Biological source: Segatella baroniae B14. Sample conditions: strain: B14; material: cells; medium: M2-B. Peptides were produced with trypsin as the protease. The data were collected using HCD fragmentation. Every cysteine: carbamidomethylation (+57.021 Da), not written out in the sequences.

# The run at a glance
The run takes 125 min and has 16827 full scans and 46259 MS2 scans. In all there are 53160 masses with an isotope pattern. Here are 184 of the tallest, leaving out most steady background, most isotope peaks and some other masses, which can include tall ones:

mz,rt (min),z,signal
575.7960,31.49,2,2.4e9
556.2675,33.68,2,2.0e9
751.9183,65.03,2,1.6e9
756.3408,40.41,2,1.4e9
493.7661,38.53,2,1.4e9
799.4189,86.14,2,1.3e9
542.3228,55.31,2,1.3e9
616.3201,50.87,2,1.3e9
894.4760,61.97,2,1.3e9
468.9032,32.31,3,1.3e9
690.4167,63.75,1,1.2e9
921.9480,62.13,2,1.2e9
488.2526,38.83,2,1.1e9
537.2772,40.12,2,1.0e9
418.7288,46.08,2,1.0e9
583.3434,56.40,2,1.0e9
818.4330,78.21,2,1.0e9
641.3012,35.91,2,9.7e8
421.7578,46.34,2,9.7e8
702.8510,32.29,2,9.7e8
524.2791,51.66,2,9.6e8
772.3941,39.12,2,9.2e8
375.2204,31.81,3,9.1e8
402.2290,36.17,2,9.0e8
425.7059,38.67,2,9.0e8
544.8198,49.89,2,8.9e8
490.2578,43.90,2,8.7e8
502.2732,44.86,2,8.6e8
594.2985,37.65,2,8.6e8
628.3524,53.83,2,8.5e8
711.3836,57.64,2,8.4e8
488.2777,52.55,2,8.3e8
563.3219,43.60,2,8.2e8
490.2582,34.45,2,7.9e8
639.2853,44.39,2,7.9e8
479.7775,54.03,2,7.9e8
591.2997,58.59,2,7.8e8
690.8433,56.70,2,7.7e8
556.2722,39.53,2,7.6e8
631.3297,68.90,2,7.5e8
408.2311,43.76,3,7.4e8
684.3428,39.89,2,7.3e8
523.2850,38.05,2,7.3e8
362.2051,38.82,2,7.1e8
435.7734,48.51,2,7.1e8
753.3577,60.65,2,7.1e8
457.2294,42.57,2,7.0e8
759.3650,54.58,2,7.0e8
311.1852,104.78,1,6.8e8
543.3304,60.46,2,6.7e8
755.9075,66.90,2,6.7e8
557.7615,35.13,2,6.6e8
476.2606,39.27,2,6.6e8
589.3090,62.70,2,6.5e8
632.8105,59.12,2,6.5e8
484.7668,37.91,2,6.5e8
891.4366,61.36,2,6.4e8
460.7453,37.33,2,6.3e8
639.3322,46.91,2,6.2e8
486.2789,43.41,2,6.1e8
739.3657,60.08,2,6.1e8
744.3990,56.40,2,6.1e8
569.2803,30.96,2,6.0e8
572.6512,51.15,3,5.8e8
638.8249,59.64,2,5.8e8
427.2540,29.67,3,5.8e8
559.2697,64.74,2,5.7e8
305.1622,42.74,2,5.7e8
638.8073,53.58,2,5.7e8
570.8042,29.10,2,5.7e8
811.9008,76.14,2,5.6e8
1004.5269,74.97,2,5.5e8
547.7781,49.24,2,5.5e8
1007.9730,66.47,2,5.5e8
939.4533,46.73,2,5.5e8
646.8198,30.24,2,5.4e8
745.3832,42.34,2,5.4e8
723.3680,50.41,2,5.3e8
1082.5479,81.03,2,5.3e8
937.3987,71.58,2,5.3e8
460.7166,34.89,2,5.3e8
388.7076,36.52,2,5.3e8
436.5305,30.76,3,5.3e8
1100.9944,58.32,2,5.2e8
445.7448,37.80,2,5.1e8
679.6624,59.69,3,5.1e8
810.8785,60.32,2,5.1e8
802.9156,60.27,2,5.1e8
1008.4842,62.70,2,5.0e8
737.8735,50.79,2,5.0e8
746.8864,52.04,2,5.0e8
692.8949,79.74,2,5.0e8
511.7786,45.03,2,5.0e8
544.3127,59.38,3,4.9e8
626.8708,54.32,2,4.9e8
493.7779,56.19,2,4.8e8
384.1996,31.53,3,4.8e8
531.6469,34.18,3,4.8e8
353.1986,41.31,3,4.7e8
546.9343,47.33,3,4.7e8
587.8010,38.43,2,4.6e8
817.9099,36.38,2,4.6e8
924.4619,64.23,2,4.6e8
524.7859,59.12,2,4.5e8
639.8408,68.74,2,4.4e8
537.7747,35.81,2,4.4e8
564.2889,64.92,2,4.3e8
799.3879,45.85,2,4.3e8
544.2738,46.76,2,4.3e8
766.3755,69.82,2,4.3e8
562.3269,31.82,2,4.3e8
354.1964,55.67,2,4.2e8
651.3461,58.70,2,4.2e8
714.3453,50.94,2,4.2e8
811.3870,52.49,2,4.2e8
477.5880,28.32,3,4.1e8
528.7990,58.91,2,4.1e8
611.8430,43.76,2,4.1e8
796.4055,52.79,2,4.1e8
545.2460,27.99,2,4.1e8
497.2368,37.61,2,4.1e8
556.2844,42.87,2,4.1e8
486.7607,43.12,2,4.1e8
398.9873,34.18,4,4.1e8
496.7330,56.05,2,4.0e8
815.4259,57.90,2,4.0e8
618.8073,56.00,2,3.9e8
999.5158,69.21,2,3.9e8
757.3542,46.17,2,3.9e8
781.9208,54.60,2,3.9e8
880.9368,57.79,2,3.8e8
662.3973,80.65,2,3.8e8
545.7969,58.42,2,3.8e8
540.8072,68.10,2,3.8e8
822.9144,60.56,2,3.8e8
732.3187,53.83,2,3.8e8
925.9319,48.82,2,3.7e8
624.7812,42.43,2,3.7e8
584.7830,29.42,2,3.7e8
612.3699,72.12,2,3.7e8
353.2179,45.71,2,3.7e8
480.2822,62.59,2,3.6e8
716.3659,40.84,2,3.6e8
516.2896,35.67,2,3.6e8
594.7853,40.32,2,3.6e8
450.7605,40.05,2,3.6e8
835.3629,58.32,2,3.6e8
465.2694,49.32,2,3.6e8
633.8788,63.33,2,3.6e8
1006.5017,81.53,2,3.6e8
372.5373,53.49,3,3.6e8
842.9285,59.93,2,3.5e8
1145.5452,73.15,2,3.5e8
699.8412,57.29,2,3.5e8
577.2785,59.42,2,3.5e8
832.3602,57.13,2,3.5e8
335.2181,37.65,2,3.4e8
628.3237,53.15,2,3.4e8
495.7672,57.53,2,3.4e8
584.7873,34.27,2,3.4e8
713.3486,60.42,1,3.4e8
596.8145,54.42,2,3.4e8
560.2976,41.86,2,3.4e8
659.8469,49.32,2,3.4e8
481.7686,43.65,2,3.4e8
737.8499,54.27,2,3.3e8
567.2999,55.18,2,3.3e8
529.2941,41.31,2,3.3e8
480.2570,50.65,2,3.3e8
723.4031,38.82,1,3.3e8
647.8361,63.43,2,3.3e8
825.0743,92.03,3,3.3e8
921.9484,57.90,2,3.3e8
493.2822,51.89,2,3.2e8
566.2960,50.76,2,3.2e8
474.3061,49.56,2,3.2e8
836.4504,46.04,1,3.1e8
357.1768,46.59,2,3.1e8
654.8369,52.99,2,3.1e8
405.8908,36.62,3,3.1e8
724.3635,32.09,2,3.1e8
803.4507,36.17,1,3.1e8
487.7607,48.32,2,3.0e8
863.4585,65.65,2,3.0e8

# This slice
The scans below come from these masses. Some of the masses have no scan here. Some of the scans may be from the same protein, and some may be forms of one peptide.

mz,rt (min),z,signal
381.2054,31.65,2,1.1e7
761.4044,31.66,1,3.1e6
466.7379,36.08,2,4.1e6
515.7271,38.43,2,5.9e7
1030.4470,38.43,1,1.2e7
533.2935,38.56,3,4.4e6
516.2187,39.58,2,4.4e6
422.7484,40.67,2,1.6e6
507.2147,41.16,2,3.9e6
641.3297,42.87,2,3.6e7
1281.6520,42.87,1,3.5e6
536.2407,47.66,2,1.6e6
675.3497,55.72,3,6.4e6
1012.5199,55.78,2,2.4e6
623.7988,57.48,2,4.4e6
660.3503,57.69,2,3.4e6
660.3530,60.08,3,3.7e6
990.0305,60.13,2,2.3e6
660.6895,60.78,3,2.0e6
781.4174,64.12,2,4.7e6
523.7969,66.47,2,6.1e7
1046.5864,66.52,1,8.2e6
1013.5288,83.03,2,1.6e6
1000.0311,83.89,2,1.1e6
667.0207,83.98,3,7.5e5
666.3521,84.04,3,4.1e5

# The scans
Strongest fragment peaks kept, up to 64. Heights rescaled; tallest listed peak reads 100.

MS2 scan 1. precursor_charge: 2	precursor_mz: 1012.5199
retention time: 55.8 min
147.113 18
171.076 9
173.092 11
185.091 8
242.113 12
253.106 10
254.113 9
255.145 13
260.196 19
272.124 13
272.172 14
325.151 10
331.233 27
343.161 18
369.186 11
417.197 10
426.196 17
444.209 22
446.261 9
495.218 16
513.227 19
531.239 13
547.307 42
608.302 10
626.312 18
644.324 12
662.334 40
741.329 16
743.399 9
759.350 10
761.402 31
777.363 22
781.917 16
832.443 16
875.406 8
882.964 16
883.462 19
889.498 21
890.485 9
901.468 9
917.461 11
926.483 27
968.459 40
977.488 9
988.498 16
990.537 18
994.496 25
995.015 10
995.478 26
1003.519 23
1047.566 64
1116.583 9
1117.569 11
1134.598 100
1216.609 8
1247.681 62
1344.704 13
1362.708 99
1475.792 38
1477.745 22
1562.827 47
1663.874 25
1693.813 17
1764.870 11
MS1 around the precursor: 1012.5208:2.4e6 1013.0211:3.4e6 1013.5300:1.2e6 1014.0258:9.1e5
Candidates:
- ATSTTSLDLSGTKVDTDALK - 99%
Protein: Putative lipoprotein (PBR_1095, D8E006, Segatella baroniae)
Fragment ions: y1 147.113, y2 260.196, y3 331.233, y4 446.261, y5 547.307, y7 761.402, y8 889.498, y9 990.537, y10 1047.566, y11 1134.598, y12 1247.681, y14 1475.792, y15 1562.827, y15 2+ 781.917, y16 1663.874, y16 2+ 832.443, y17 2+ 882.964, y18 2+ 926.483, b2 173.092, b7 662.334, b8 777.363, b14 1362.708, b15 1477.745, b17 1693.813, y7-H2O 743.399, y11-H2O 1116.583, y11-NH3 1117.569, b3-H2O 242.113, b4-H2O 343.161, b5-H2O 444.209, b6-H2O 531.239, b7-H2O 644.324, b8-H2O 759.350, b14-H2O 1344.704, prec-H2O 2+ 1003.519, int TSLD 417.197, y17 2+ 13C 883.462

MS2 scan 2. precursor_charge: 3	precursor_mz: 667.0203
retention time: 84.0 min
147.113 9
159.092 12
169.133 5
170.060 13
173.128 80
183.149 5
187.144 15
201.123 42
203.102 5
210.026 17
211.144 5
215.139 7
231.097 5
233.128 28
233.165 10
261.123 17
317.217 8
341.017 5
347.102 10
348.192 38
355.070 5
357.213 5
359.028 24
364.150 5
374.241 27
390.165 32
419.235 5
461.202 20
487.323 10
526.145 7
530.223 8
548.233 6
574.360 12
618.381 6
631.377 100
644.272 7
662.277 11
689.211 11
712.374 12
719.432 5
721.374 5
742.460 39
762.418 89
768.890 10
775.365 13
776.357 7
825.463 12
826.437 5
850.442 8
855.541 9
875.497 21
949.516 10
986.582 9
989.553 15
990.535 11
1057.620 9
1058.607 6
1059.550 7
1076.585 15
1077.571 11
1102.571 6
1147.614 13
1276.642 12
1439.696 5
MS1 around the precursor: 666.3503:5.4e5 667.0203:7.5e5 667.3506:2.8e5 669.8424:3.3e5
Candidates:
- TVFLPYEASNLMGSIGGIK via the M+2 peak - 99%
Protein: Protein QmcA (PBR_2480, D8DZC0, Segatella baroniae)
Fragment ions: y1 147.113, y3 317.217, y4 374.241, y5 487.323, y6 574.360, y7 631.377, y8 762.418, y9 875.497, y10 989.553, y11 1076.585, y12 1147.614, y13 1276.642, y14 1439.696, y15 2+ 768.890, b2 201.123, b3 348.192, b7 850.442, y4-NH3 357.213, y11-NH3 1059.550, a2 173.128, int LP-CO 183.149, int LP 211.144, int PY-CO 233.128, int PY 261.123, int YEA 364.150, int PYE 390.165, int PYEA 461.202, int PYEAS 548.233, int PYEASN 662.277

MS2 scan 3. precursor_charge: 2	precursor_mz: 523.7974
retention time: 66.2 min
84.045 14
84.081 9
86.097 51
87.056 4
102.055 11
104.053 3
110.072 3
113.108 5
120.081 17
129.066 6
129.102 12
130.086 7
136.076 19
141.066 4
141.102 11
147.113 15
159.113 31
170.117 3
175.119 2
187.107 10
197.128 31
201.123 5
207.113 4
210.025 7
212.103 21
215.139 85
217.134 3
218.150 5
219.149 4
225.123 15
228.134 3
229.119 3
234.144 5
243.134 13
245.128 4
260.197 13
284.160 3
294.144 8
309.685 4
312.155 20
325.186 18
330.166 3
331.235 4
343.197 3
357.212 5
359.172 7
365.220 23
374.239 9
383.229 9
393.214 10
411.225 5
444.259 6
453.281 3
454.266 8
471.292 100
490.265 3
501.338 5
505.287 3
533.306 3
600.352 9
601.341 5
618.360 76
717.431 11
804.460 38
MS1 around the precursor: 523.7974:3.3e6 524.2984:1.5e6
Candidates:
- ELSVFPNLK - 99%
Protein: Putative lipoprotein (PBR_1095, D8E006, Segatella baroniae)
Fragment ions: y1 147.113, y2 260.197, y3 374.239, y4 471.292, y5 618.360, y5 2+ 309.685, y6 717.431, y7 804.460, b2 243.134, b3 330.166, y1-H2O 129.102, y1-NH3 130.086, y3-NH3 357.212, y4-H2O 453.281, y4-NH3 454.266, b2-H2O 225.123, b3-H2O 312.155, b4-H2O 411.225, a1 102.055, a2 215.139, int SV-CO 159.113, int SV 187.107, int LS 201.123, int PN 212.103, int FP-CO 217.134, int NL 228.134, int FP 245.128, int PNL 325.186, int FPN 359.172, immonium E-H2O 84.045, immonium K-NH3 84.081, immonium L/I 86.097, immonium N 87.056, immonium F 120.081

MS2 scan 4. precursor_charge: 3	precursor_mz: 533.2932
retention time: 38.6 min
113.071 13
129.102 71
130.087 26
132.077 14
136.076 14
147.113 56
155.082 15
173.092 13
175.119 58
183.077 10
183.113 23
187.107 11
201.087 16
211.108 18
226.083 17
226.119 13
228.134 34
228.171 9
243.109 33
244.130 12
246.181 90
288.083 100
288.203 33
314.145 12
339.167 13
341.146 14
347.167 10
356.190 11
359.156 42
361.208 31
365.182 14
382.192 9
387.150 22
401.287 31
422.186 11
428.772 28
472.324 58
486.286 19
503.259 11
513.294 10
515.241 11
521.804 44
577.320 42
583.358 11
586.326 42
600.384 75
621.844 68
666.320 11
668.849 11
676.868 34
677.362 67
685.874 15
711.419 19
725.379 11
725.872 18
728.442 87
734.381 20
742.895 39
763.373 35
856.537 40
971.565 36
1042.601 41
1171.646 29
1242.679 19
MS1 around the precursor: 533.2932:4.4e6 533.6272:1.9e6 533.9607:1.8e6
Candidates:
- INQAEADKQQAILR - 99%
Protein: Protein QmcA (PBR_2480, D8DZC0, Segatella baroniae)
Fragment ions: y1 175.119, y2 288.203, y3 401.287, y4 472.324, y5 600.384, y6 728.442, y7 856.537, y7 2+ 428.772, y8 971.565, y8 2+ 486.286, y9 1042.601, y9 2+ 521.804, y10 1171.646, y10 2+ 586.326, y11 1242.679, y11 2+ 621.844, y12 2+ 685.874, y13 2+ 742.895, b2 228.134, b3 356.190, y5-NH3 583.358, y6-NH3 711.419, y9-NH3 2+ 513.294, y10-H2O 2+ 577.320, y12-H2O 2+ 676.868, y12-NH3 2+ 677.362, y13-NH3 2+ 734.381, b2-NH3 211.108, b3-NH3 339.167, int AE-CO 173.092, int AE-H2O 183.077, int AE 201.087, int NQ 243.109, int DK 244.130, int NQA 314.145, int AEAD 387.150

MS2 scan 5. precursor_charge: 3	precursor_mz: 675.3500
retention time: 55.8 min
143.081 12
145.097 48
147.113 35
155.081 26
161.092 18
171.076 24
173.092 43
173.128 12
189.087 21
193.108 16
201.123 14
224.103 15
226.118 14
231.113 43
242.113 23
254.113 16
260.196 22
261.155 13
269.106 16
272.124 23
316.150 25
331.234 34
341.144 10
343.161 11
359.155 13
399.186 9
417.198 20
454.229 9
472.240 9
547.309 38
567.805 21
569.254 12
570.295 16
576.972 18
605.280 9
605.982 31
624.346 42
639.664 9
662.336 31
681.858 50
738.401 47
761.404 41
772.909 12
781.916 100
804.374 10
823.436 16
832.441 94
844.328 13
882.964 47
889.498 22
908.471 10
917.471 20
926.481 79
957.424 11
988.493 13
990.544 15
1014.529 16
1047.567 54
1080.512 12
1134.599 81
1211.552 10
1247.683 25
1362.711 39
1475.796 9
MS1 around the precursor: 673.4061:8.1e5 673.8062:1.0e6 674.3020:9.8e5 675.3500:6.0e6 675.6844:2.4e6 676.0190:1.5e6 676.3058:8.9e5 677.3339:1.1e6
The same neutral mass as scan 1, in a different charge state and at about the same time. Shared peaks include that scan's y10, y11, y12, y14, y15 2+, y16 2+, y17 2+ and y18 2+.
Candidates:
- ATSTTSLDLSGTKVDTDALK - 99%
Protein: Putative lipoprotein (PBR_1095, D8E006, Segatella baroniae)
Fragment ions: y1 147.113, y2 260.196, y3 331.234, y5 547.309, y7 761.404, y8 889.498, y9 990.544, y10 1047.567, y11 1134.599, y11 2+ 567.805, y12 1247.683, y12 2+ 624.346, y14 1475.796, y14 2+ 738.401, y15 2+ 781.916, y16 2+ 832.441, y17 2+ 882.964, y18 2+ 926.481, b2 173.092, b7 662.336, b14 1362.711, b14 2+ 681.858, y15-H2O 2+ 772.909, y16-H2O 2+ 823.436, y18-H2O 2+ 917.471, b2-H2O 155.081, b3-H2O 242.113, b4-H2O 343.161, a2 145.097, int TS-CO 161.092, int TS-H2O 171.076, int SL-CO 173.128, int TS 189.087, int SL 201.123, int SLD 316.150, int TSLD 417.198

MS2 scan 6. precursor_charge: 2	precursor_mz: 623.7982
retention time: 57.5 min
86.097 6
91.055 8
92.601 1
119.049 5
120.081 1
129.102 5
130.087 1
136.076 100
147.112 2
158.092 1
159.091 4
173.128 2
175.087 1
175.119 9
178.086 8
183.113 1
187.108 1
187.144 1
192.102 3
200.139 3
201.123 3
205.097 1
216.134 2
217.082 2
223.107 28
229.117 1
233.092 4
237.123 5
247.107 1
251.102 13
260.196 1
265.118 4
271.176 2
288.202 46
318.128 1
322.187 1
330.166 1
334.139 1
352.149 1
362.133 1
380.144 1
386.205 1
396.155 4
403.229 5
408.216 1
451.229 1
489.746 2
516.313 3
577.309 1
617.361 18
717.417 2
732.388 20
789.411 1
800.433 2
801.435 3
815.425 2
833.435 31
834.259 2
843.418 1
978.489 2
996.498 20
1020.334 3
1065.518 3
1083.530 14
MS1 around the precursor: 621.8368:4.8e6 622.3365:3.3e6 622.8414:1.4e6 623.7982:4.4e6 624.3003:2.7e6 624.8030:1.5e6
Candidates:
- YSYTDTIDLR - 99%
Protein: Protein QmcA (PBR_2480, D8DZC0, Segatella baroniae)
Fragment ions: y1 175.119, y2 288.202, y3 403.229, y4 516.313, y5 617.361, y6 732.388, y7 833.435, y8 996.498, y9 1083.530, b2 251.102, y1-NH3 158.092, y2-NH3 271.176, y3-NH3 386.205, y7-H2O 815.425, y7-H2O 2+ 408.216, y8-H2O 978.489, y8-H2O 2+ 489.746, y9-H2O 1065.518, b2-H2O 233.092, b3-H2O 396.155, a2 223.107, int ID-CO 201.123, int TD 217.082, int ID 229.117, int YT-CO 237.123, int YT-H2O 247.107, int YT 265.118, int TDT 318.128, int DTI 330.166, int SYT-H2O 334.139, int SYT 352.149, int YTD-H2O 362.133, int YTD 380.144, immonium L/I 86.097, immonium Y 136.076

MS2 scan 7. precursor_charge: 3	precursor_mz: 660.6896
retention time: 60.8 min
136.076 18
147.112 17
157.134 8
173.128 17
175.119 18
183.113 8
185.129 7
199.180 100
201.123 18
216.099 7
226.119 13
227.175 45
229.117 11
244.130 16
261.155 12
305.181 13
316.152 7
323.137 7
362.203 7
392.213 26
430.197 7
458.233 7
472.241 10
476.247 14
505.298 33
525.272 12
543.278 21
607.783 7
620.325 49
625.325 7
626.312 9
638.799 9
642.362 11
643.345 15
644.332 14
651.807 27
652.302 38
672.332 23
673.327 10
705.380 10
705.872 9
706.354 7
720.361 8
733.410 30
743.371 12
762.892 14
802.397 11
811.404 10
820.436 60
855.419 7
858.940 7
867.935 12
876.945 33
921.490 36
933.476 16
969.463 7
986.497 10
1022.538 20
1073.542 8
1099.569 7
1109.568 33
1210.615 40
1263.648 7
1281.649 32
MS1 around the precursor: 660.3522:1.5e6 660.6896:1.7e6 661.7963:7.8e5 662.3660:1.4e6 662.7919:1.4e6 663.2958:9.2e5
Candidates:
- LLLDDKATSTTSLDLSGTK via the M+1 peak - 99%
Protein: Putative lipoprotein (PBR_1095, D8E006, Segatella baroniae)
Fragment ions: y1 147.112, y3 305.181, y4 392.213, y5 505.298, y6 620.325, y7 733.410, y8 820.436, y9 921.490, y10 1022.538, y11 1109.568, y12 1210.615, y13 1281.649, y14 2+ 705.380, y15 2+ 762.892, y17 2+ 876.945, b2 227.175, y13-H2O 1263.648, y16-H2O 2+ 811.404, y17-H2O 2+ 867.935, a2 199.180, int SL-CO 173.128, int SL-H2O 183.113, int SL 201.123, int LD 229.117, int DK 244.130, int SLD 316.152, int LDDK 472.241

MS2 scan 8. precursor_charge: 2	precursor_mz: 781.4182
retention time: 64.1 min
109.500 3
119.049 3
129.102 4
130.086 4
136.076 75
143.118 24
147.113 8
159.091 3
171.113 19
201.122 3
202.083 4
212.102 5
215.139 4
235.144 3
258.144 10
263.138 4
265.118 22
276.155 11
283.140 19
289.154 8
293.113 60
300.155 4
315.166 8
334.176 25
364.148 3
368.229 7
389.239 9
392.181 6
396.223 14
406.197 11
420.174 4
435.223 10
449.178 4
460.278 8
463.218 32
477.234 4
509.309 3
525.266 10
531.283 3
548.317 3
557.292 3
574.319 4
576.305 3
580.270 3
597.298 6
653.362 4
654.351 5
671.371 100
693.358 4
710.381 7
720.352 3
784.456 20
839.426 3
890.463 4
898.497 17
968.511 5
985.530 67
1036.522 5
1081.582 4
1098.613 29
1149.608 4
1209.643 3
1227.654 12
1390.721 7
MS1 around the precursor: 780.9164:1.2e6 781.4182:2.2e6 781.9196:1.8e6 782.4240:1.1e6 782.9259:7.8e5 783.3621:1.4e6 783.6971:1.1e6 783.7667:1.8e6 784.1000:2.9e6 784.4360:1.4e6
Candidates:
- AVYEISNLPNAIEK via the M+1 peak - 99%
Protein: Protein QmcA (PBR_2480, D8DZC0, Segatella baroniae)
Fragment ions: y1 147.113, y2 276.155, y3 389.239, y4 460.278, y5 574.319, y6 671.371, y7 784.456, y8 898.497, y9 985.530, y10 1098.613, y11 1227.654, y12 1390.721, b2 171.113, b3 334.176, b4 463.218, b5 576.305, b8 890.463, y1-H2O 129.102, y1-NH3 130.086, y2-H2O 258.144, y5-NH3 557.292, y6-H2O 653.362, y6-NH3 654.351, y9-NH3 968.511, y10-NH3 1081.582, y11-H2O 1209.643, a2 143.118, a4 435.223, int IS 201.122, int SN 202.083, int PN 212.102, int VY-CO 235.144, int VY 263.138, int YE-CO 265.118, int PNA 283.140, int YE 293.113, int ISN 315.166, int VYE 392.181, int LPNA 396.223, int YEI 406.197, int PNAIE 525.266, immonium Y 136.076

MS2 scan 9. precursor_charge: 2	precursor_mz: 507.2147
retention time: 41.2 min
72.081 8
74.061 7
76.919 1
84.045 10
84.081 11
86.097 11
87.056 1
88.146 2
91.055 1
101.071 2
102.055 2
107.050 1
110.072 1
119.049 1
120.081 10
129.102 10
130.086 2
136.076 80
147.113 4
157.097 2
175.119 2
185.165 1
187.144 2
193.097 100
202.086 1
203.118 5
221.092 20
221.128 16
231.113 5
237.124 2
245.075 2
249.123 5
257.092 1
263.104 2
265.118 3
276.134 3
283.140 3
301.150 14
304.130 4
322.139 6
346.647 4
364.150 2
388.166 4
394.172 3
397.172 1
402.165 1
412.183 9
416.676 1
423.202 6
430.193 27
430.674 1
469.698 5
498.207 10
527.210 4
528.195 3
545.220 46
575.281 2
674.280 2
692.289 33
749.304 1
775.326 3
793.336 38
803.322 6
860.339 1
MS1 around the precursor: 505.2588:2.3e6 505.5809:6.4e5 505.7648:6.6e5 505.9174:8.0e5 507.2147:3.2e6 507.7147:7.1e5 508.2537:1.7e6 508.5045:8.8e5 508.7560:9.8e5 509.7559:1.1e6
Candidates:
- GYTFDEN[Ammonia-loss]GK - 75%
Protein: Putative lipoprotein (PBR_1095, D8E006, Segatella baroniae), if the peptide is right
Fragment ions: y1 147.113, y3 301.150, y4 430.193, y5 545.220, y6 692.289, y6 2+ 346.647, y7 793.336, y7 2+ 397.172, b2 221.092, b3 322.139, y1-H2O 129.102, y1-NH3 130.086, y3-H2O 283.140, y4-H2O 412.183, y5-H2O 527.210, y5-NH3 528.195, y6-H2O 674.280, y7-H2O 775.326, y7-H2O 2+ 388.166, y8-H2O 2+ 469.698, b3-H2O 304.130, a2 193.097, prec-H2O 2+ 498.207, int TF-CO 221.128, int TF-H2O 231.113, int YT-CO 237.124, int DE 245.075, int TF 249.123, int FD 263.104, int YT 265.118, int TFD 364.150, immonium T 74.061, immonium E-H2O 84.045, immonium K-NH3 84.081, immonium E 102.055, immonium F 120.081, immonium Y 136.076

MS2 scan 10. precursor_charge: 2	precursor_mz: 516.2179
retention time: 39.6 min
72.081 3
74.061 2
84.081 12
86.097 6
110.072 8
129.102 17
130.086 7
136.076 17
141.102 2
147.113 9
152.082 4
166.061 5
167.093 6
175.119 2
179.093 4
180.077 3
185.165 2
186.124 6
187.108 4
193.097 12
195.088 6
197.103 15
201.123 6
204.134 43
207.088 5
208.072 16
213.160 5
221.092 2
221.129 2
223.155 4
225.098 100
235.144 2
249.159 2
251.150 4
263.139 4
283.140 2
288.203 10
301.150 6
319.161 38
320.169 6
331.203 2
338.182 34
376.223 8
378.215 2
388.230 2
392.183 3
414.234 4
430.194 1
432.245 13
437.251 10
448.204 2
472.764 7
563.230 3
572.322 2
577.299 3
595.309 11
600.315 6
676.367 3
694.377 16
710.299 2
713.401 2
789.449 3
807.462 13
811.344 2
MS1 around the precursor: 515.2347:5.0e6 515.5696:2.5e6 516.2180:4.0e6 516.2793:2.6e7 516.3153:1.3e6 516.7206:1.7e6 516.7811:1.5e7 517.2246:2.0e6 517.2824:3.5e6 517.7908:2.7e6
Candidates:
- GYTFDEN[Deamidated]GK - 99%
Protein: Putative lipoprotein (PBR_1095, D8E006, Segatella baroniae)
Fragment ions: y1 147.113, y2 204.134, y3 319.161, y4 448.204, y5 563.230, y6 710.299, y7 811.344, b2 221.092, y1-H2O 129.102, y1-NH3 130.086, y2-H2O 186.124, y2-NH3 187.108, y3-H2O 301.150, y4-H2O 430.194, a2 193.097, immonium T 74.061, immonium K-NH3 84.081, immonium Y 136.076

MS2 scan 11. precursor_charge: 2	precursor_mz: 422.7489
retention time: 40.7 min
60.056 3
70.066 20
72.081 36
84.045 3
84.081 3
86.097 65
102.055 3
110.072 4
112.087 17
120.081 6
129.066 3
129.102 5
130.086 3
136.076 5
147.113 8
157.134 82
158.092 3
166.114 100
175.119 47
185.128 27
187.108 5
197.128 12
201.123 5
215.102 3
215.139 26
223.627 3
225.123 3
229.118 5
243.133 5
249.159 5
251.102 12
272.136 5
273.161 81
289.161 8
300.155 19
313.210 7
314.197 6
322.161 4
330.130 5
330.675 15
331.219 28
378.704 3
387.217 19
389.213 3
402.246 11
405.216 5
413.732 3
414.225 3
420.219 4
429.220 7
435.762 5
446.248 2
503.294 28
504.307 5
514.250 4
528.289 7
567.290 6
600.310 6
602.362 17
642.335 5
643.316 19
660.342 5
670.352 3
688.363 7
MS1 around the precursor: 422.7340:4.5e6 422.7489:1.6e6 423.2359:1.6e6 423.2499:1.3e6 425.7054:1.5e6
Candidates:
- EIVTINR - 90%
Protein: Protein QmcA (PBR_2480, D8DZC0, Segatella baroniae)
Fragment ions: y1 175.119, y2 289.161, y3 402.246, y4 503.294, y5 602.362, b2 243.133, y1-NH3 158.092, y2-NH3 272.136, b2-H2O 225.123, a1 102.055, a2 215.139, immonium V 72.081, immonium E-H2O 84.045, immonium L/I 86.097, immonium R-NH3 112.087

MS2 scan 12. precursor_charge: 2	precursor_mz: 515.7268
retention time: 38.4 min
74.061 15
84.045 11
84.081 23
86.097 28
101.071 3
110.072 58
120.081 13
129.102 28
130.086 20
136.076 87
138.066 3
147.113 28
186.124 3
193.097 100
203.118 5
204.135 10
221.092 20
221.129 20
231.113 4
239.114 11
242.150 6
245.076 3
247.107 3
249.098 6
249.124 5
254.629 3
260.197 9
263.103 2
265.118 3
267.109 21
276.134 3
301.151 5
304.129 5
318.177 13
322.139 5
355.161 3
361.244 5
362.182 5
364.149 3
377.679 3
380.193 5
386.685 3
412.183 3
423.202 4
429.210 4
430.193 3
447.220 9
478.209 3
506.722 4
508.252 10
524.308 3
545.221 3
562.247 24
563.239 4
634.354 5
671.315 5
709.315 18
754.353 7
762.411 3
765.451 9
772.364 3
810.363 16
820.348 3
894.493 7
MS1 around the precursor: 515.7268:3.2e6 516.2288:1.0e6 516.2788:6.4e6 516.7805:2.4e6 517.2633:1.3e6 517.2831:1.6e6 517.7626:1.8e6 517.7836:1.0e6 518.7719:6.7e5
Against scan 10, this peptide measures about 0.98 Da lighter. Shared peaks include that scan's b2, y1 and y2. Moved by the same mass: that scan's y3 to 318.177, y4 to 447.220, y5 to 562.247, y6 to 709.315, y7 to 810.363.
Candidates:
- GYTFDENGK - 99%
Protein: Putative lipoprotein (PBR_1095, D8E006, Segatella baroniae)
Fragment ions: y1 147.113, y2 204.135, y3 318.177, y4 447.220, y5 562.247, y6 709.315, y6 2+ 355.161, y7 810.363, b2 221.092, b3 322.139, y1-H2O 129.102, y1-NH3 130.086, y2-H2O 186.124, y3-NH3 301.151, y4-H2O 429.210, y4-NH3 430.193, y5-NH3 545.221, y8-H2O 2+ 478.209, b3-H2O 304.129, a2 193.097, prec-H2O 2+ 506.722, int TF-CO 221.129, int TF-H2O 231.113, int DE 245.076, int YT-H2O 247.107, int TF 249.124, int FD 263.103, int YT 265.118, int TFD 364.149, immonium T 74.061, immonium E-H2O 84.045, immonium K-NH3 84.081, immonium F 120.081, immonium Y 136.076
Looks chimeric with: HEIQYTLK, charge 2, m/z 516.28; its peaks: y2 260.197, b2 267.109, y3 361.244, b3 380.193, b4 508.252, y4 524.308, b5 671.315, y6 765.451, b6 772.364, y7 894.493

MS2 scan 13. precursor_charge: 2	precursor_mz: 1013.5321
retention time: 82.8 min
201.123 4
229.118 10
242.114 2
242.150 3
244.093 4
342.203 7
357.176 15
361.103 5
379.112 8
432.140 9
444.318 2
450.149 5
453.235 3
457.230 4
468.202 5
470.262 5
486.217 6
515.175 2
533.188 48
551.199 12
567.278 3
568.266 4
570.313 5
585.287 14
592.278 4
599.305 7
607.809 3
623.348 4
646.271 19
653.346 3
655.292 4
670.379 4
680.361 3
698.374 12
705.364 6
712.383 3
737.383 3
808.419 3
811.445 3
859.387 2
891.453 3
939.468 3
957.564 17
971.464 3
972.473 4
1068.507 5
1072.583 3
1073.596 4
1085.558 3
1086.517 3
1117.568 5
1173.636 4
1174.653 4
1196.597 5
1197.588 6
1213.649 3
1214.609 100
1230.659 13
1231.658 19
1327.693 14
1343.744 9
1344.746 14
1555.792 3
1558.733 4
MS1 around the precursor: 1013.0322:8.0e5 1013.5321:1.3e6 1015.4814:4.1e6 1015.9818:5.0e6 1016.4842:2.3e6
Candidates:
- VELQDIIPPESVLNAMEK via the M+1 peak - 99%
Protein: Protein QmcA (PBR_2480, D8DZC0, Segatella baroniae)
Fragment ions: y5 592.278, y6 705.364, y8 891.453, y10 1117.568, y11 1214.609, y11 2+ 607.809, y12 1327.693, y14 1555.792, b2 229.118, b3 342.203, b4 470.262, b5 585.287, b6 698.374, y11-H2O 1196.597, y11-NH3 1197.588, y13-NH3 2+ 712.383, b4-NH3 453.235, b5-H2O 567.278, b5-NH3 568.266, b6-H2O 680.361, a2 201.123, a6 670.379, int LQ 242.150, int QD 244.093, int LQD 357.176, int ELQD 486.217

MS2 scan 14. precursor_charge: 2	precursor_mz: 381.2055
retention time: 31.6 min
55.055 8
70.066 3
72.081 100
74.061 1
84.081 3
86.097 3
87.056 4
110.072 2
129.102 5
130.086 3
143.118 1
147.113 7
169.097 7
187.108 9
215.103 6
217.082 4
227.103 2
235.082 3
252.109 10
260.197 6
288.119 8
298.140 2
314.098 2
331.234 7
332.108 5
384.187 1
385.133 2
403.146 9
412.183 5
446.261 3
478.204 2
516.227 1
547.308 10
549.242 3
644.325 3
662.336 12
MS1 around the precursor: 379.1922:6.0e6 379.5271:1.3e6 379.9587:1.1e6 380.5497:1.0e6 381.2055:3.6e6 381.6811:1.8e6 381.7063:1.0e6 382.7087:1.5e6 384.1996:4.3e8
Compared with scan 1, this peptide measures about 1262.63 Da lighter. The peaks in common include that scan's y1, y2, y3, y4 and y5.
Candidates:
- VDTDALK - 99%
Protein: Putative lipoprotein (PBR_1095, D8E006, Segatella baroniae)
Fragment ions: y1 147.113, y2 260.197, y3 331.234, y4 446.261, y5 547.308, y6 662.336, b2 215.103, y1-H2O 129.102, y1-NH3 130.086, y6-H2O 644.325, b3-H2O 298.140, a2 187.108, int DT 217.082, int TDA 288.119, int DTD-H2O 314.098, int DTD 332.108, int DTDA 403.146, immonium V 72.081, immonium T 74.061, immonium K-NH3 84.081, immonium L/I 86.097

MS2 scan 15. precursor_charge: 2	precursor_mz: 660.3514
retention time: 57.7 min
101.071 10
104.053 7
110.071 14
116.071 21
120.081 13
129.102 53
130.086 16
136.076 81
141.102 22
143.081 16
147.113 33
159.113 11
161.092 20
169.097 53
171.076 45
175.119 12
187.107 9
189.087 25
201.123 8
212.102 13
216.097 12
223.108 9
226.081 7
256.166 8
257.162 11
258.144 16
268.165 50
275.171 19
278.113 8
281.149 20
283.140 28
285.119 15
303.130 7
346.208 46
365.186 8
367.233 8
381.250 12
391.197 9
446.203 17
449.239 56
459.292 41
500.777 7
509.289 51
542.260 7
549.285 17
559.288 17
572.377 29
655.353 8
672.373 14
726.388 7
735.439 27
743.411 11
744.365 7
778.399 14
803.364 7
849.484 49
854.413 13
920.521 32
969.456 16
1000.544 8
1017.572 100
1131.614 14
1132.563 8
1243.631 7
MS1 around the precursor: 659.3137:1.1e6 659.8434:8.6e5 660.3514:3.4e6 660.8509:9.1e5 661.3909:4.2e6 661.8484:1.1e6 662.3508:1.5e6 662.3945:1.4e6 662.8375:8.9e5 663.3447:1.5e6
Candidates:
- STNPANYLLAQK - 99%
Protein: Protein QmcA (PBR_2480, D8DZC0, Segatella baroniae)
Fragment ions: y1 147.113, y2 275.171, y3 346.208, y4 459.292, y5 572.377, y6 735.439, y7 849.484, y8 920.521, y9 1017.572, y9 2+ 509.289, y10 1131.614, b2 189.087, b3 303.130, y1-H2O 129.102, y1-NH3 130.086, y2-H2O 257.162, y2-NH3 258.144, y9-NH3 1000.544, y9-NH3 2+ 500.777, b2-H2O 171.076, b3-H2O 285.119, a2 161.092, int PA-CO 141.102, int PA 169.097, int NP 212.102, int TN 216.097, int NY 278.113, int NPA 283.140, int NYL 391.197, int PANY 446.203, int PANYL 559.288, int PANYLL 672.373, immonium Q 101.071, immonium Y 136.076

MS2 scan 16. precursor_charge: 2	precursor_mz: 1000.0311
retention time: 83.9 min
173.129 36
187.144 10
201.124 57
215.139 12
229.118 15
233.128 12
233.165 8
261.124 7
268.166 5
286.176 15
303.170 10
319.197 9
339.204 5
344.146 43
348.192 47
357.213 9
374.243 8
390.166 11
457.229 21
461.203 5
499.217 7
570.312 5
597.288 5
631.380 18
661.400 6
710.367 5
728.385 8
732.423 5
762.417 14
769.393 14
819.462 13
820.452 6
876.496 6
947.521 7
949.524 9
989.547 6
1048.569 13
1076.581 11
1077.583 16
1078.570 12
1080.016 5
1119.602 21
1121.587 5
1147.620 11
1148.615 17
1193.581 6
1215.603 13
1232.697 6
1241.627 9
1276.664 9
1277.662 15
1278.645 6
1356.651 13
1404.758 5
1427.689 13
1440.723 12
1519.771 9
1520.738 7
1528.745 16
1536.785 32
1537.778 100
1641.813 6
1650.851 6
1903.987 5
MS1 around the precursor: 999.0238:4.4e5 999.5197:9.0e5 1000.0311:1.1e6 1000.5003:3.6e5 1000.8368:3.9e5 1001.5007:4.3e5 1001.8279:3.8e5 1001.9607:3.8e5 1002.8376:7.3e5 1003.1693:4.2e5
Candidates:
- TVFLPYEASNLMGSIGGIK via the M+2 peak - 50%
- TVFLPYEASN[Deamidated]LMGSIGGIK via the M+1 peak - 45%
The 1 Da shift has two readings: isotope or deamidation.
Protein: Protein QmcA (PBR_2480, D8DZC0, Segatella baroniae)
Fragment ions for the leading candidate: y4 374.243, y7 631.380, y8 762.417, y10 989.547, y11 1076.581, y12 1147.620, y13 1276.664, y15 1536.785, b2 201.124, b3 348.192, y4-NH3 357.213, y15-NH3 1519.771, a2 173.129, int PYE 390.166, int PYEA 461.203, y11 13C 1077.583, y12 13C 1148.615, y13 13C 1277.662, y15 13C 1537.778

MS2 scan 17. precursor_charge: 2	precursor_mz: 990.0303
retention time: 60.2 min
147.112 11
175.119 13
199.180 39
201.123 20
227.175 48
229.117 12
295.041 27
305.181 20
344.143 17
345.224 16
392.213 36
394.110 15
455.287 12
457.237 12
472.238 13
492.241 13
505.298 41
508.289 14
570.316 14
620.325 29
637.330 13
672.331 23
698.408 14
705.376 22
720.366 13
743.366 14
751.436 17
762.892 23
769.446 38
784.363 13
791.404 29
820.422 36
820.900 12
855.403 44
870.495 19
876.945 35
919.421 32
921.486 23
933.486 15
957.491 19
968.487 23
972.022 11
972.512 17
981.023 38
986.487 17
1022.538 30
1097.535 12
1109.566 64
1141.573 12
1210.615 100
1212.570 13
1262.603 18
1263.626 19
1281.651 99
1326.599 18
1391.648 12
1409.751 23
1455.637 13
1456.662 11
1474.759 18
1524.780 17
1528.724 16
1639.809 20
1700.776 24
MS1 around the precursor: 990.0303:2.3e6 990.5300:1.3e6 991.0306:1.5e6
Candidates:
- LLLDDKATSTTSLDLSGTK - 99%
Protein: Putative lipoprotein (PBR_1095, D8E006, Segatella baroniae)
Fragment ions: y1 147.112, y3 305.181, y4 392.213, y5 505.298, y6 620.325, y9 921.486, y10 1022.538, y11 1109.566, y12 1210.615, y13 1281.651, y14 1409.751, y14 2+ 705.376, y15 1524.780, y15 2+ 762.892, y16 1639.809, y17 2+ 876.945, y18 2+ 933.486, b2 227.175, b4 455.287, b5 570.316, b6 698.408, b7 769.446, b8 870.495, b14 1474.759, y13-H2O 1263.626, b7-H2O 751.436, a2 199.180, prec-H2O 2+ 981.023, int SL 201.123, int LD 229.117, int LDD 344.143, int LDDK 472.238

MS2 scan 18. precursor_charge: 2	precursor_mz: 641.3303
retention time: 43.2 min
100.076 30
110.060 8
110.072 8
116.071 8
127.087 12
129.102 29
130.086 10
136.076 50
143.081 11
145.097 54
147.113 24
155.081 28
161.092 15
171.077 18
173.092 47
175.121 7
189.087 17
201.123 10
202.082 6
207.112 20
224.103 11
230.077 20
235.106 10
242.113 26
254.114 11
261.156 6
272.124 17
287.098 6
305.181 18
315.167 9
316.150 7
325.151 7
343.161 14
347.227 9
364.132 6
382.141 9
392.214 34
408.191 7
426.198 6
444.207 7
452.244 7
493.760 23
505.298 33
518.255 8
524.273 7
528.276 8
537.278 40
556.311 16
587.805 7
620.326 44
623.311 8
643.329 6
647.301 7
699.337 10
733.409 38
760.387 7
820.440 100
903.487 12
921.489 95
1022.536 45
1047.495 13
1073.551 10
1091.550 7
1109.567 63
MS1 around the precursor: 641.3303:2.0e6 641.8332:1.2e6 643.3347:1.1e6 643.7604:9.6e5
Compared with scan 17, this peptide measures about 697.40 Da lighter. The peaks in common include scan 17's y1, y3, y4, y5, y6, y9, y10 and y11. Moved by the same mass: scan 17's b8 to 173.092 (b2 here).
Candidates:
- ATSTTSLDLSGTK - 99%
Protein: Putative lipoprotein (PBR_1095, D8E006, Segatella baroniae)
Fragment ions: y1 147.113, y3 305.181, y4 392.214, y5 505.298, y6 620.326, y7 733.409, y8 820.440, y9 921.489, y10 1022.536, y11 1109.567, b2 173.092, y1-H2O 129.102, y1-NH3 130.086, y9-H2O 2+ 452.244, y11-H2O 1091.550, b2-H2O 155.081, b3-H2O 242.113, b4-H2O 343.161, b5-H2O 444.207, a2 145.097, int TS-CO 161.092, int TS-H2O 171.077, int TS 189.087, int SL 201.123, int SLD 316.150

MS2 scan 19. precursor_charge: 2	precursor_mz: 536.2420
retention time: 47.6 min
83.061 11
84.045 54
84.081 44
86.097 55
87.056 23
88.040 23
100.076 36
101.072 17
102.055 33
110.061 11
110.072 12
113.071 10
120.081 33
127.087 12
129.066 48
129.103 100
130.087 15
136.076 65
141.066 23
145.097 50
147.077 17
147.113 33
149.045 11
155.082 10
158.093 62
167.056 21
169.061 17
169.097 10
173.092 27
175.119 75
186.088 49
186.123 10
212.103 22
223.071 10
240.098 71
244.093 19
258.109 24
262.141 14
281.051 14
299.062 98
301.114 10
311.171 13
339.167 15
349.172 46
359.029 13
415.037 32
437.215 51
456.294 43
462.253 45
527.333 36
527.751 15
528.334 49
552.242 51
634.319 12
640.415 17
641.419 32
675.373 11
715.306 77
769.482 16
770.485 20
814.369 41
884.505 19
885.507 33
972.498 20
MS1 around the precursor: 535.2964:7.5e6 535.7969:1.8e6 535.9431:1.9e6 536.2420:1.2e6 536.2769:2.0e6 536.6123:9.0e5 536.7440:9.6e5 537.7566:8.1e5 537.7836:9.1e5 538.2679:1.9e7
Candidates:
- EQVYDFDR - 99%
Protein: Protein QmcA (PBR_2480, D8DZC0, Segatella baroniae)
Fragment ions: y1 175.119, y3 437.215, y4 552.242, y5 715.306, y6 814.369, b2 258.109, y1-NH3 158.093, b2-H2O 240.098, b3-H2O 339.167, a1 102.055, immonium E-H2O 84.045, immonium D 88.040, immonium Q 101.072, immonium F 120.081, immonium Y 136.076
Looks chimeric with: ATGFKEPAENVISDK, charge 3, m/z 535.94; its peaks: y1 147.113, b2 173.092, y2 262.141, y3 349.172, b6 634.319, y6 675.373, y9 972.498

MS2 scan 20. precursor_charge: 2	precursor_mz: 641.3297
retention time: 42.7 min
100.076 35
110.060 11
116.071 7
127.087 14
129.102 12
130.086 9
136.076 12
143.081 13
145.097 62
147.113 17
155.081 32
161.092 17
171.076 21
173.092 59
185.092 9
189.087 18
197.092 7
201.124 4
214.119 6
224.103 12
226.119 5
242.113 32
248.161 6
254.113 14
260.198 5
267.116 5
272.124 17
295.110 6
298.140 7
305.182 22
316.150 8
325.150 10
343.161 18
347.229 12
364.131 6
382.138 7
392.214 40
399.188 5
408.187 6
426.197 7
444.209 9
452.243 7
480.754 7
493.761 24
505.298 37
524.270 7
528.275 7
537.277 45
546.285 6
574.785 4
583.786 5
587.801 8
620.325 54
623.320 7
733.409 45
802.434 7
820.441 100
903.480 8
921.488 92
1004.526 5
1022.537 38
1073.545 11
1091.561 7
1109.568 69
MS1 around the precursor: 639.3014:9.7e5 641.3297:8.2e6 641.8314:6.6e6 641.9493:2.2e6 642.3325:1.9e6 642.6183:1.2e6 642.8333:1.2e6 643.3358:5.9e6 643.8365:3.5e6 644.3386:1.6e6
The same precursor as scan 18 and at about the same time. Shared peaks include that scan's y4, y5, y6, y7, y8, y9, y10 and y11.
Candidates:
- ATSTTSLDLSGTK - 99%
Protein: Putative lipoprotein (PBR_1095, D8E006, Segatella baroniae)
Fragment ions: y1 147.113, y2 248.161, y3 305.182, y4 392.214, y5 505.298, y6 620.325, y7 733.409, y8 820.441, y9 921.488, y10 1022.537, y11 1109.568, b2 173.092, y1-H2O 129.102, y1-NH3 130.086, y8-H2O 802.434, y9-H2O 903.480, y9-H2O 2+ 452.243, y10-H2O 1004.526, y11-H2O 1091.561, y11-H2O 2+ 546.285, b2-H2O 155.081, b3-H2O 242.113, b4-H2O 343.161, b5-H2O 444.209, a2 145.097, int TS-CO 161.092, int TS-H2O 171.076, int TS 189.087, int SL 201.124, int SLD-H2O 298.140, int SLD 316.150

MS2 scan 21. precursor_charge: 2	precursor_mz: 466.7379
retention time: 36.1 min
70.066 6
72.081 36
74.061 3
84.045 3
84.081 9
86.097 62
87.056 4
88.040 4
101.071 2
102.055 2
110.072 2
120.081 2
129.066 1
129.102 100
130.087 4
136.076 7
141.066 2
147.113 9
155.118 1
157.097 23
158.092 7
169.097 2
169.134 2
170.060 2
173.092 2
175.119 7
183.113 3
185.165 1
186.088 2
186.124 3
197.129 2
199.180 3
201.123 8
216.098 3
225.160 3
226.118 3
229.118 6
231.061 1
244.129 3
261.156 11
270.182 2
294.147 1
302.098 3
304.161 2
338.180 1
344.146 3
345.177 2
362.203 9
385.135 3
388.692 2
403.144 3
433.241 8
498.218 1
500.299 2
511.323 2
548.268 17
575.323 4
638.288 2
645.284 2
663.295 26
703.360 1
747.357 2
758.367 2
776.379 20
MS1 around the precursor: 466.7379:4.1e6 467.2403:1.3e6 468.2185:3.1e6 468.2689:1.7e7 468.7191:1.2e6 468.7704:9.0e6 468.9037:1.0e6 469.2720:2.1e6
Candidates:
- GVLDDATNK - 99%
Protein: Protein QmcA (PBR_2480, D8DZC0, Segatella baroniae)
Fragment ions: y1 147.113, y2 261.156, y3 362.203, y4 433.241, y5 548.268, y6 663.295, y7 776.379, y7 2+ 388.692, b2 157.097, b3 270.182, y1-NH3 130.087, y2-NH3 244.129, y3-NH3 345.177, y6-H2O 645.284, y7-H2O 758.367, a2 129.102, int AT 173.092, int LD-CO 201.123, int TN 216.098, int LD 229.118, int DD 231.061, int DDA 302.098, int LDD 344.146, int DDAT 403.144, immonium V 72.081, immonium T 74.061, immonium K-NH3 84.081, immonium L/I 86.097, immonium N 87.056, immonium D 88.040

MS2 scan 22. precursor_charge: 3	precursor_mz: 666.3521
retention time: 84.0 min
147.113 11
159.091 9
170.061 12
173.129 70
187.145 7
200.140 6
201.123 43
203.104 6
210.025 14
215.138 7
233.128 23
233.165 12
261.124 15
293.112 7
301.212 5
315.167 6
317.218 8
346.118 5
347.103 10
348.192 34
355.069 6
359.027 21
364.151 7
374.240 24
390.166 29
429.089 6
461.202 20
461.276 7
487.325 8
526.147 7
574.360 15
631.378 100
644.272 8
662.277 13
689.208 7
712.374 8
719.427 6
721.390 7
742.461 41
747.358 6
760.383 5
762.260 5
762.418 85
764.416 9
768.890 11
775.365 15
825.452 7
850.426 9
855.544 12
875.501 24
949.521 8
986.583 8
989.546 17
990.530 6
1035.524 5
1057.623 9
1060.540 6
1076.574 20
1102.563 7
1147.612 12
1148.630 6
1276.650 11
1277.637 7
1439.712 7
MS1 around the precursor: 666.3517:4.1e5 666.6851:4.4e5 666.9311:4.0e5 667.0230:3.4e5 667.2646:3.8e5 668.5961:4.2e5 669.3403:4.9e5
Candidates:
- TVFLPYEASNLMGSIGGIK - 99%
Protein: Protein QmcA (PBR_2480, D8DZC0, Segatella baroniae)
Fragment ions: y1 147.113, y3 317.218, y4 374.240, y5 487.325, y6 574.360, y7 631.378, y8 762.418, y9 875.501, y10 989.546, y11 1076.574, y12 1147.612, y13 1276.650, y14 1439.712, y15 2+ 768.890, b2 201.123, b3 348.192, b4 461.276, b6 721.390, b7 850.426, y15-NH3 2+ 760.383, a2 173.129, int PY-CO 233.128, int PY 261.124, int YE 293.112, int SNL 315.167, int YEA 364.151, int PYE 390.166, int PYEA 461.202, int PYEASN 662.277

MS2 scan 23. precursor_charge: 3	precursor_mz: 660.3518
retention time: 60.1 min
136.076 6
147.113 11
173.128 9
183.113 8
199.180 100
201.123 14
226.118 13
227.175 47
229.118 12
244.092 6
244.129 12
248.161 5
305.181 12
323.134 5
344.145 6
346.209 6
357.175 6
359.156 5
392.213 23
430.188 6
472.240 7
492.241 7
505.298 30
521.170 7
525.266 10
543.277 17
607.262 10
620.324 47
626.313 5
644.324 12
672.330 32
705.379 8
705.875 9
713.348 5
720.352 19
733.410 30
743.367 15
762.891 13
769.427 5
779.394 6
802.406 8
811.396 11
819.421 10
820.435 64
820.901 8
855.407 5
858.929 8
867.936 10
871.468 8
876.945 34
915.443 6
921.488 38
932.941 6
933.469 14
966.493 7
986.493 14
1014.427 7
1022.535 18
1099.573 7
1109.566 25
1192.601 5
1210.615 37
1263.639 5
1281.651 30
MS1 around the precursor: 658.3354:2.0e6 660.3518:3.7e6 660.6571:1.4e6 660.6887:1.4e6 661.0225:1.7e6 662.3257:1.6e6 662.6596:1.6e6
Same neutral mass as scan 17, at another charge and at about the same time. Recurring here: scan 17's y9, y10, y11, y12, y13, y14 2+, y15 2+ and y17 2+.
Candidates:
- LLLDDKATSTTSLDLSGTK - 90%
Protein: Putative lipoprotein (PBR_1095, D8E006, Segatella baroniae)
Fragment ions: y1 147.113, y2 248.161, y3 305.181, y4 392.213, y5 505.298, y6 620.324, y7 733.410, y8 820.435, y9 921.488, y10 1022.535, y11 1109.566, y12 1210.615, y13 1281.651, y14 2+ 705.379, y15 2+ 762.891, y17 2+ 876.945, b2 227.175, y12-H2O 1192.601, y13-H2O 1263.639, y16-H2O 2+ 811.396, y17-H2O 2+ 867.936, a2 199.180, int SL-CO 173.128, int SL-H2O 183.113, int SL 201.123, int DK 244.129, int LDD 344.145, int DDK 359.156, int LDDK 472.240, y14 2+ 13C 705.875
Looks chimeric with: LDQFM[Oxidation]DLIDKAPNDAQK, charge 3, m/z 659.99; its peaks: b2 229.118, y3 346.209, b3 357.175, y6 672.330, y7 743.367, y8 871.468, y9 986.493, y10 1099.573

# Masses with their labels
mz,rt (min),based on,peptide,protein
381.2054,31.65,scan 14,VDTDALK,Putative lipoprotein (D8E006)
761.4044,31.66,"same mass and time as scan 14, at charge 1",VDTDALK,Putative lipoprotein (D8E006)
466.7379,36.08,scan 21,GVLDDATNK,Protein QmcA (D8DZC0)
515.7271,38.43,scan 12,GYTFDENGK,Putative lipoprotein (D8E006)
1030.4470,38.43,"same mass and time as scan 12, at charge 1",GYTFDENGK,Putative lipoprotein (D8E006)
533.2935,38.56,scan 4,INQAEADKQQAILR,Protein QmcA (D8DZC0)
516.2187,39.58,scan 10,GYTFDEN[Deamidated]GK,Putative lipoprotein (D8E006)
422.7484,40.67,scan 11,EIVTINR,Protein QmcA (D8DZC0)
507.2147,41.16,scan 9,GYTFDEN[Ammonia-loss]GK (uncertain),"Putative lipoprotein (D8E006), if the peptide is right"
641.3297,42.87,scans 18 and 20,ATSTTSLDLSGTK,Putative lipoprotein (D8E006)
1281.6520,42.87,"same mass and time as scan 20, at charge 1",ATSTTSLDLSGTK,Putative lipoprotein (D8E006)
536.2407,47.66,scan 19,EQVYDFDR,Protein QmcA (D8DZC0)
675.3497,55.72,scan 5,ATSTTSLDLSGTKVDTDALK,Putative lipoprotein (D8E006)
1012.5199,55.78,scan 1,ATSTTSLDLSGTKVDTDALK,Putative lipoprotein (D8E006)
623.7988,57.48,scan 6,YSYTDTIDLR,Protein QmcA (D8DZC0)
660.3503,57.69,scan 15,STNPANYLLAQK,Protein QmcA (D8DZC0)
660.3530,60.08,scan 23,LLLDDKATSTTSLDLSGTK,Putative lipoprotein (D8E006)
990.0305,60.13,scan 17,LLLDDKATSTTSLDLSGTK,Putative lipoprotein (D8E006)
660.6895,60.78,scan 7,LLLDDKATSTTSLDLSGTK via the M+1 peak,Putative lipoprotein (D8E006)
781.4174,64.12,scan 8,AVYEISNLPNAIEK via the M+1 peak,Protein QmcA (D8DZC0)
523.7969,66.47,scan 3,ELSVFPNLK,Putative lipoprotein (D8E006)
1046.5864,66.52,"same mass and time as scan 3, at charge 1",ELSVFPNLK,Putative lipoprotein (D8E006)
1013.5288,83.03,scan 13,VELQDIIPPESVLNAMEK via the M+1 peak,Protein QmcA (D8DZC0)
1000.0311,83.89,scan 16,TVFLPYEASNLMGSIGGIK via the M+2 peak (uncertain),Protein QmcA (D8DZC0)
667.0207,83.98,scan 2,TVFLPYEASNLMGSIGGIK via the M+2 peak,Protein QmcA (D8DZC0)
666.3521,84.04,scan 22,TVFLPYEASNLMGSIGGIK,Protein QmcA (D8DZC0)

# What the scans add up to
- Scans 1, 3, 5, 7, 10, 12, 14, 17, 18, 20 and 23: 6 peptides of Putative lipoprotein (PBR_1095, D8E006, Segatella baroniae). These scans cover residues 49-92 of its 479 residues. Scan 9 may belong here too.
- Scans 2, 4, 6, 8, 11, 13, 15, 16, 19, 21 and 22: 9 peptides of Protein QmcA (PBR_2480, D8DZC0, Segatella baroniae). These scans cover residues 60-66, 69-86, 113-126, 157-165, 173-190, 224-237, 266-277 and 293-311 of its 317 residues.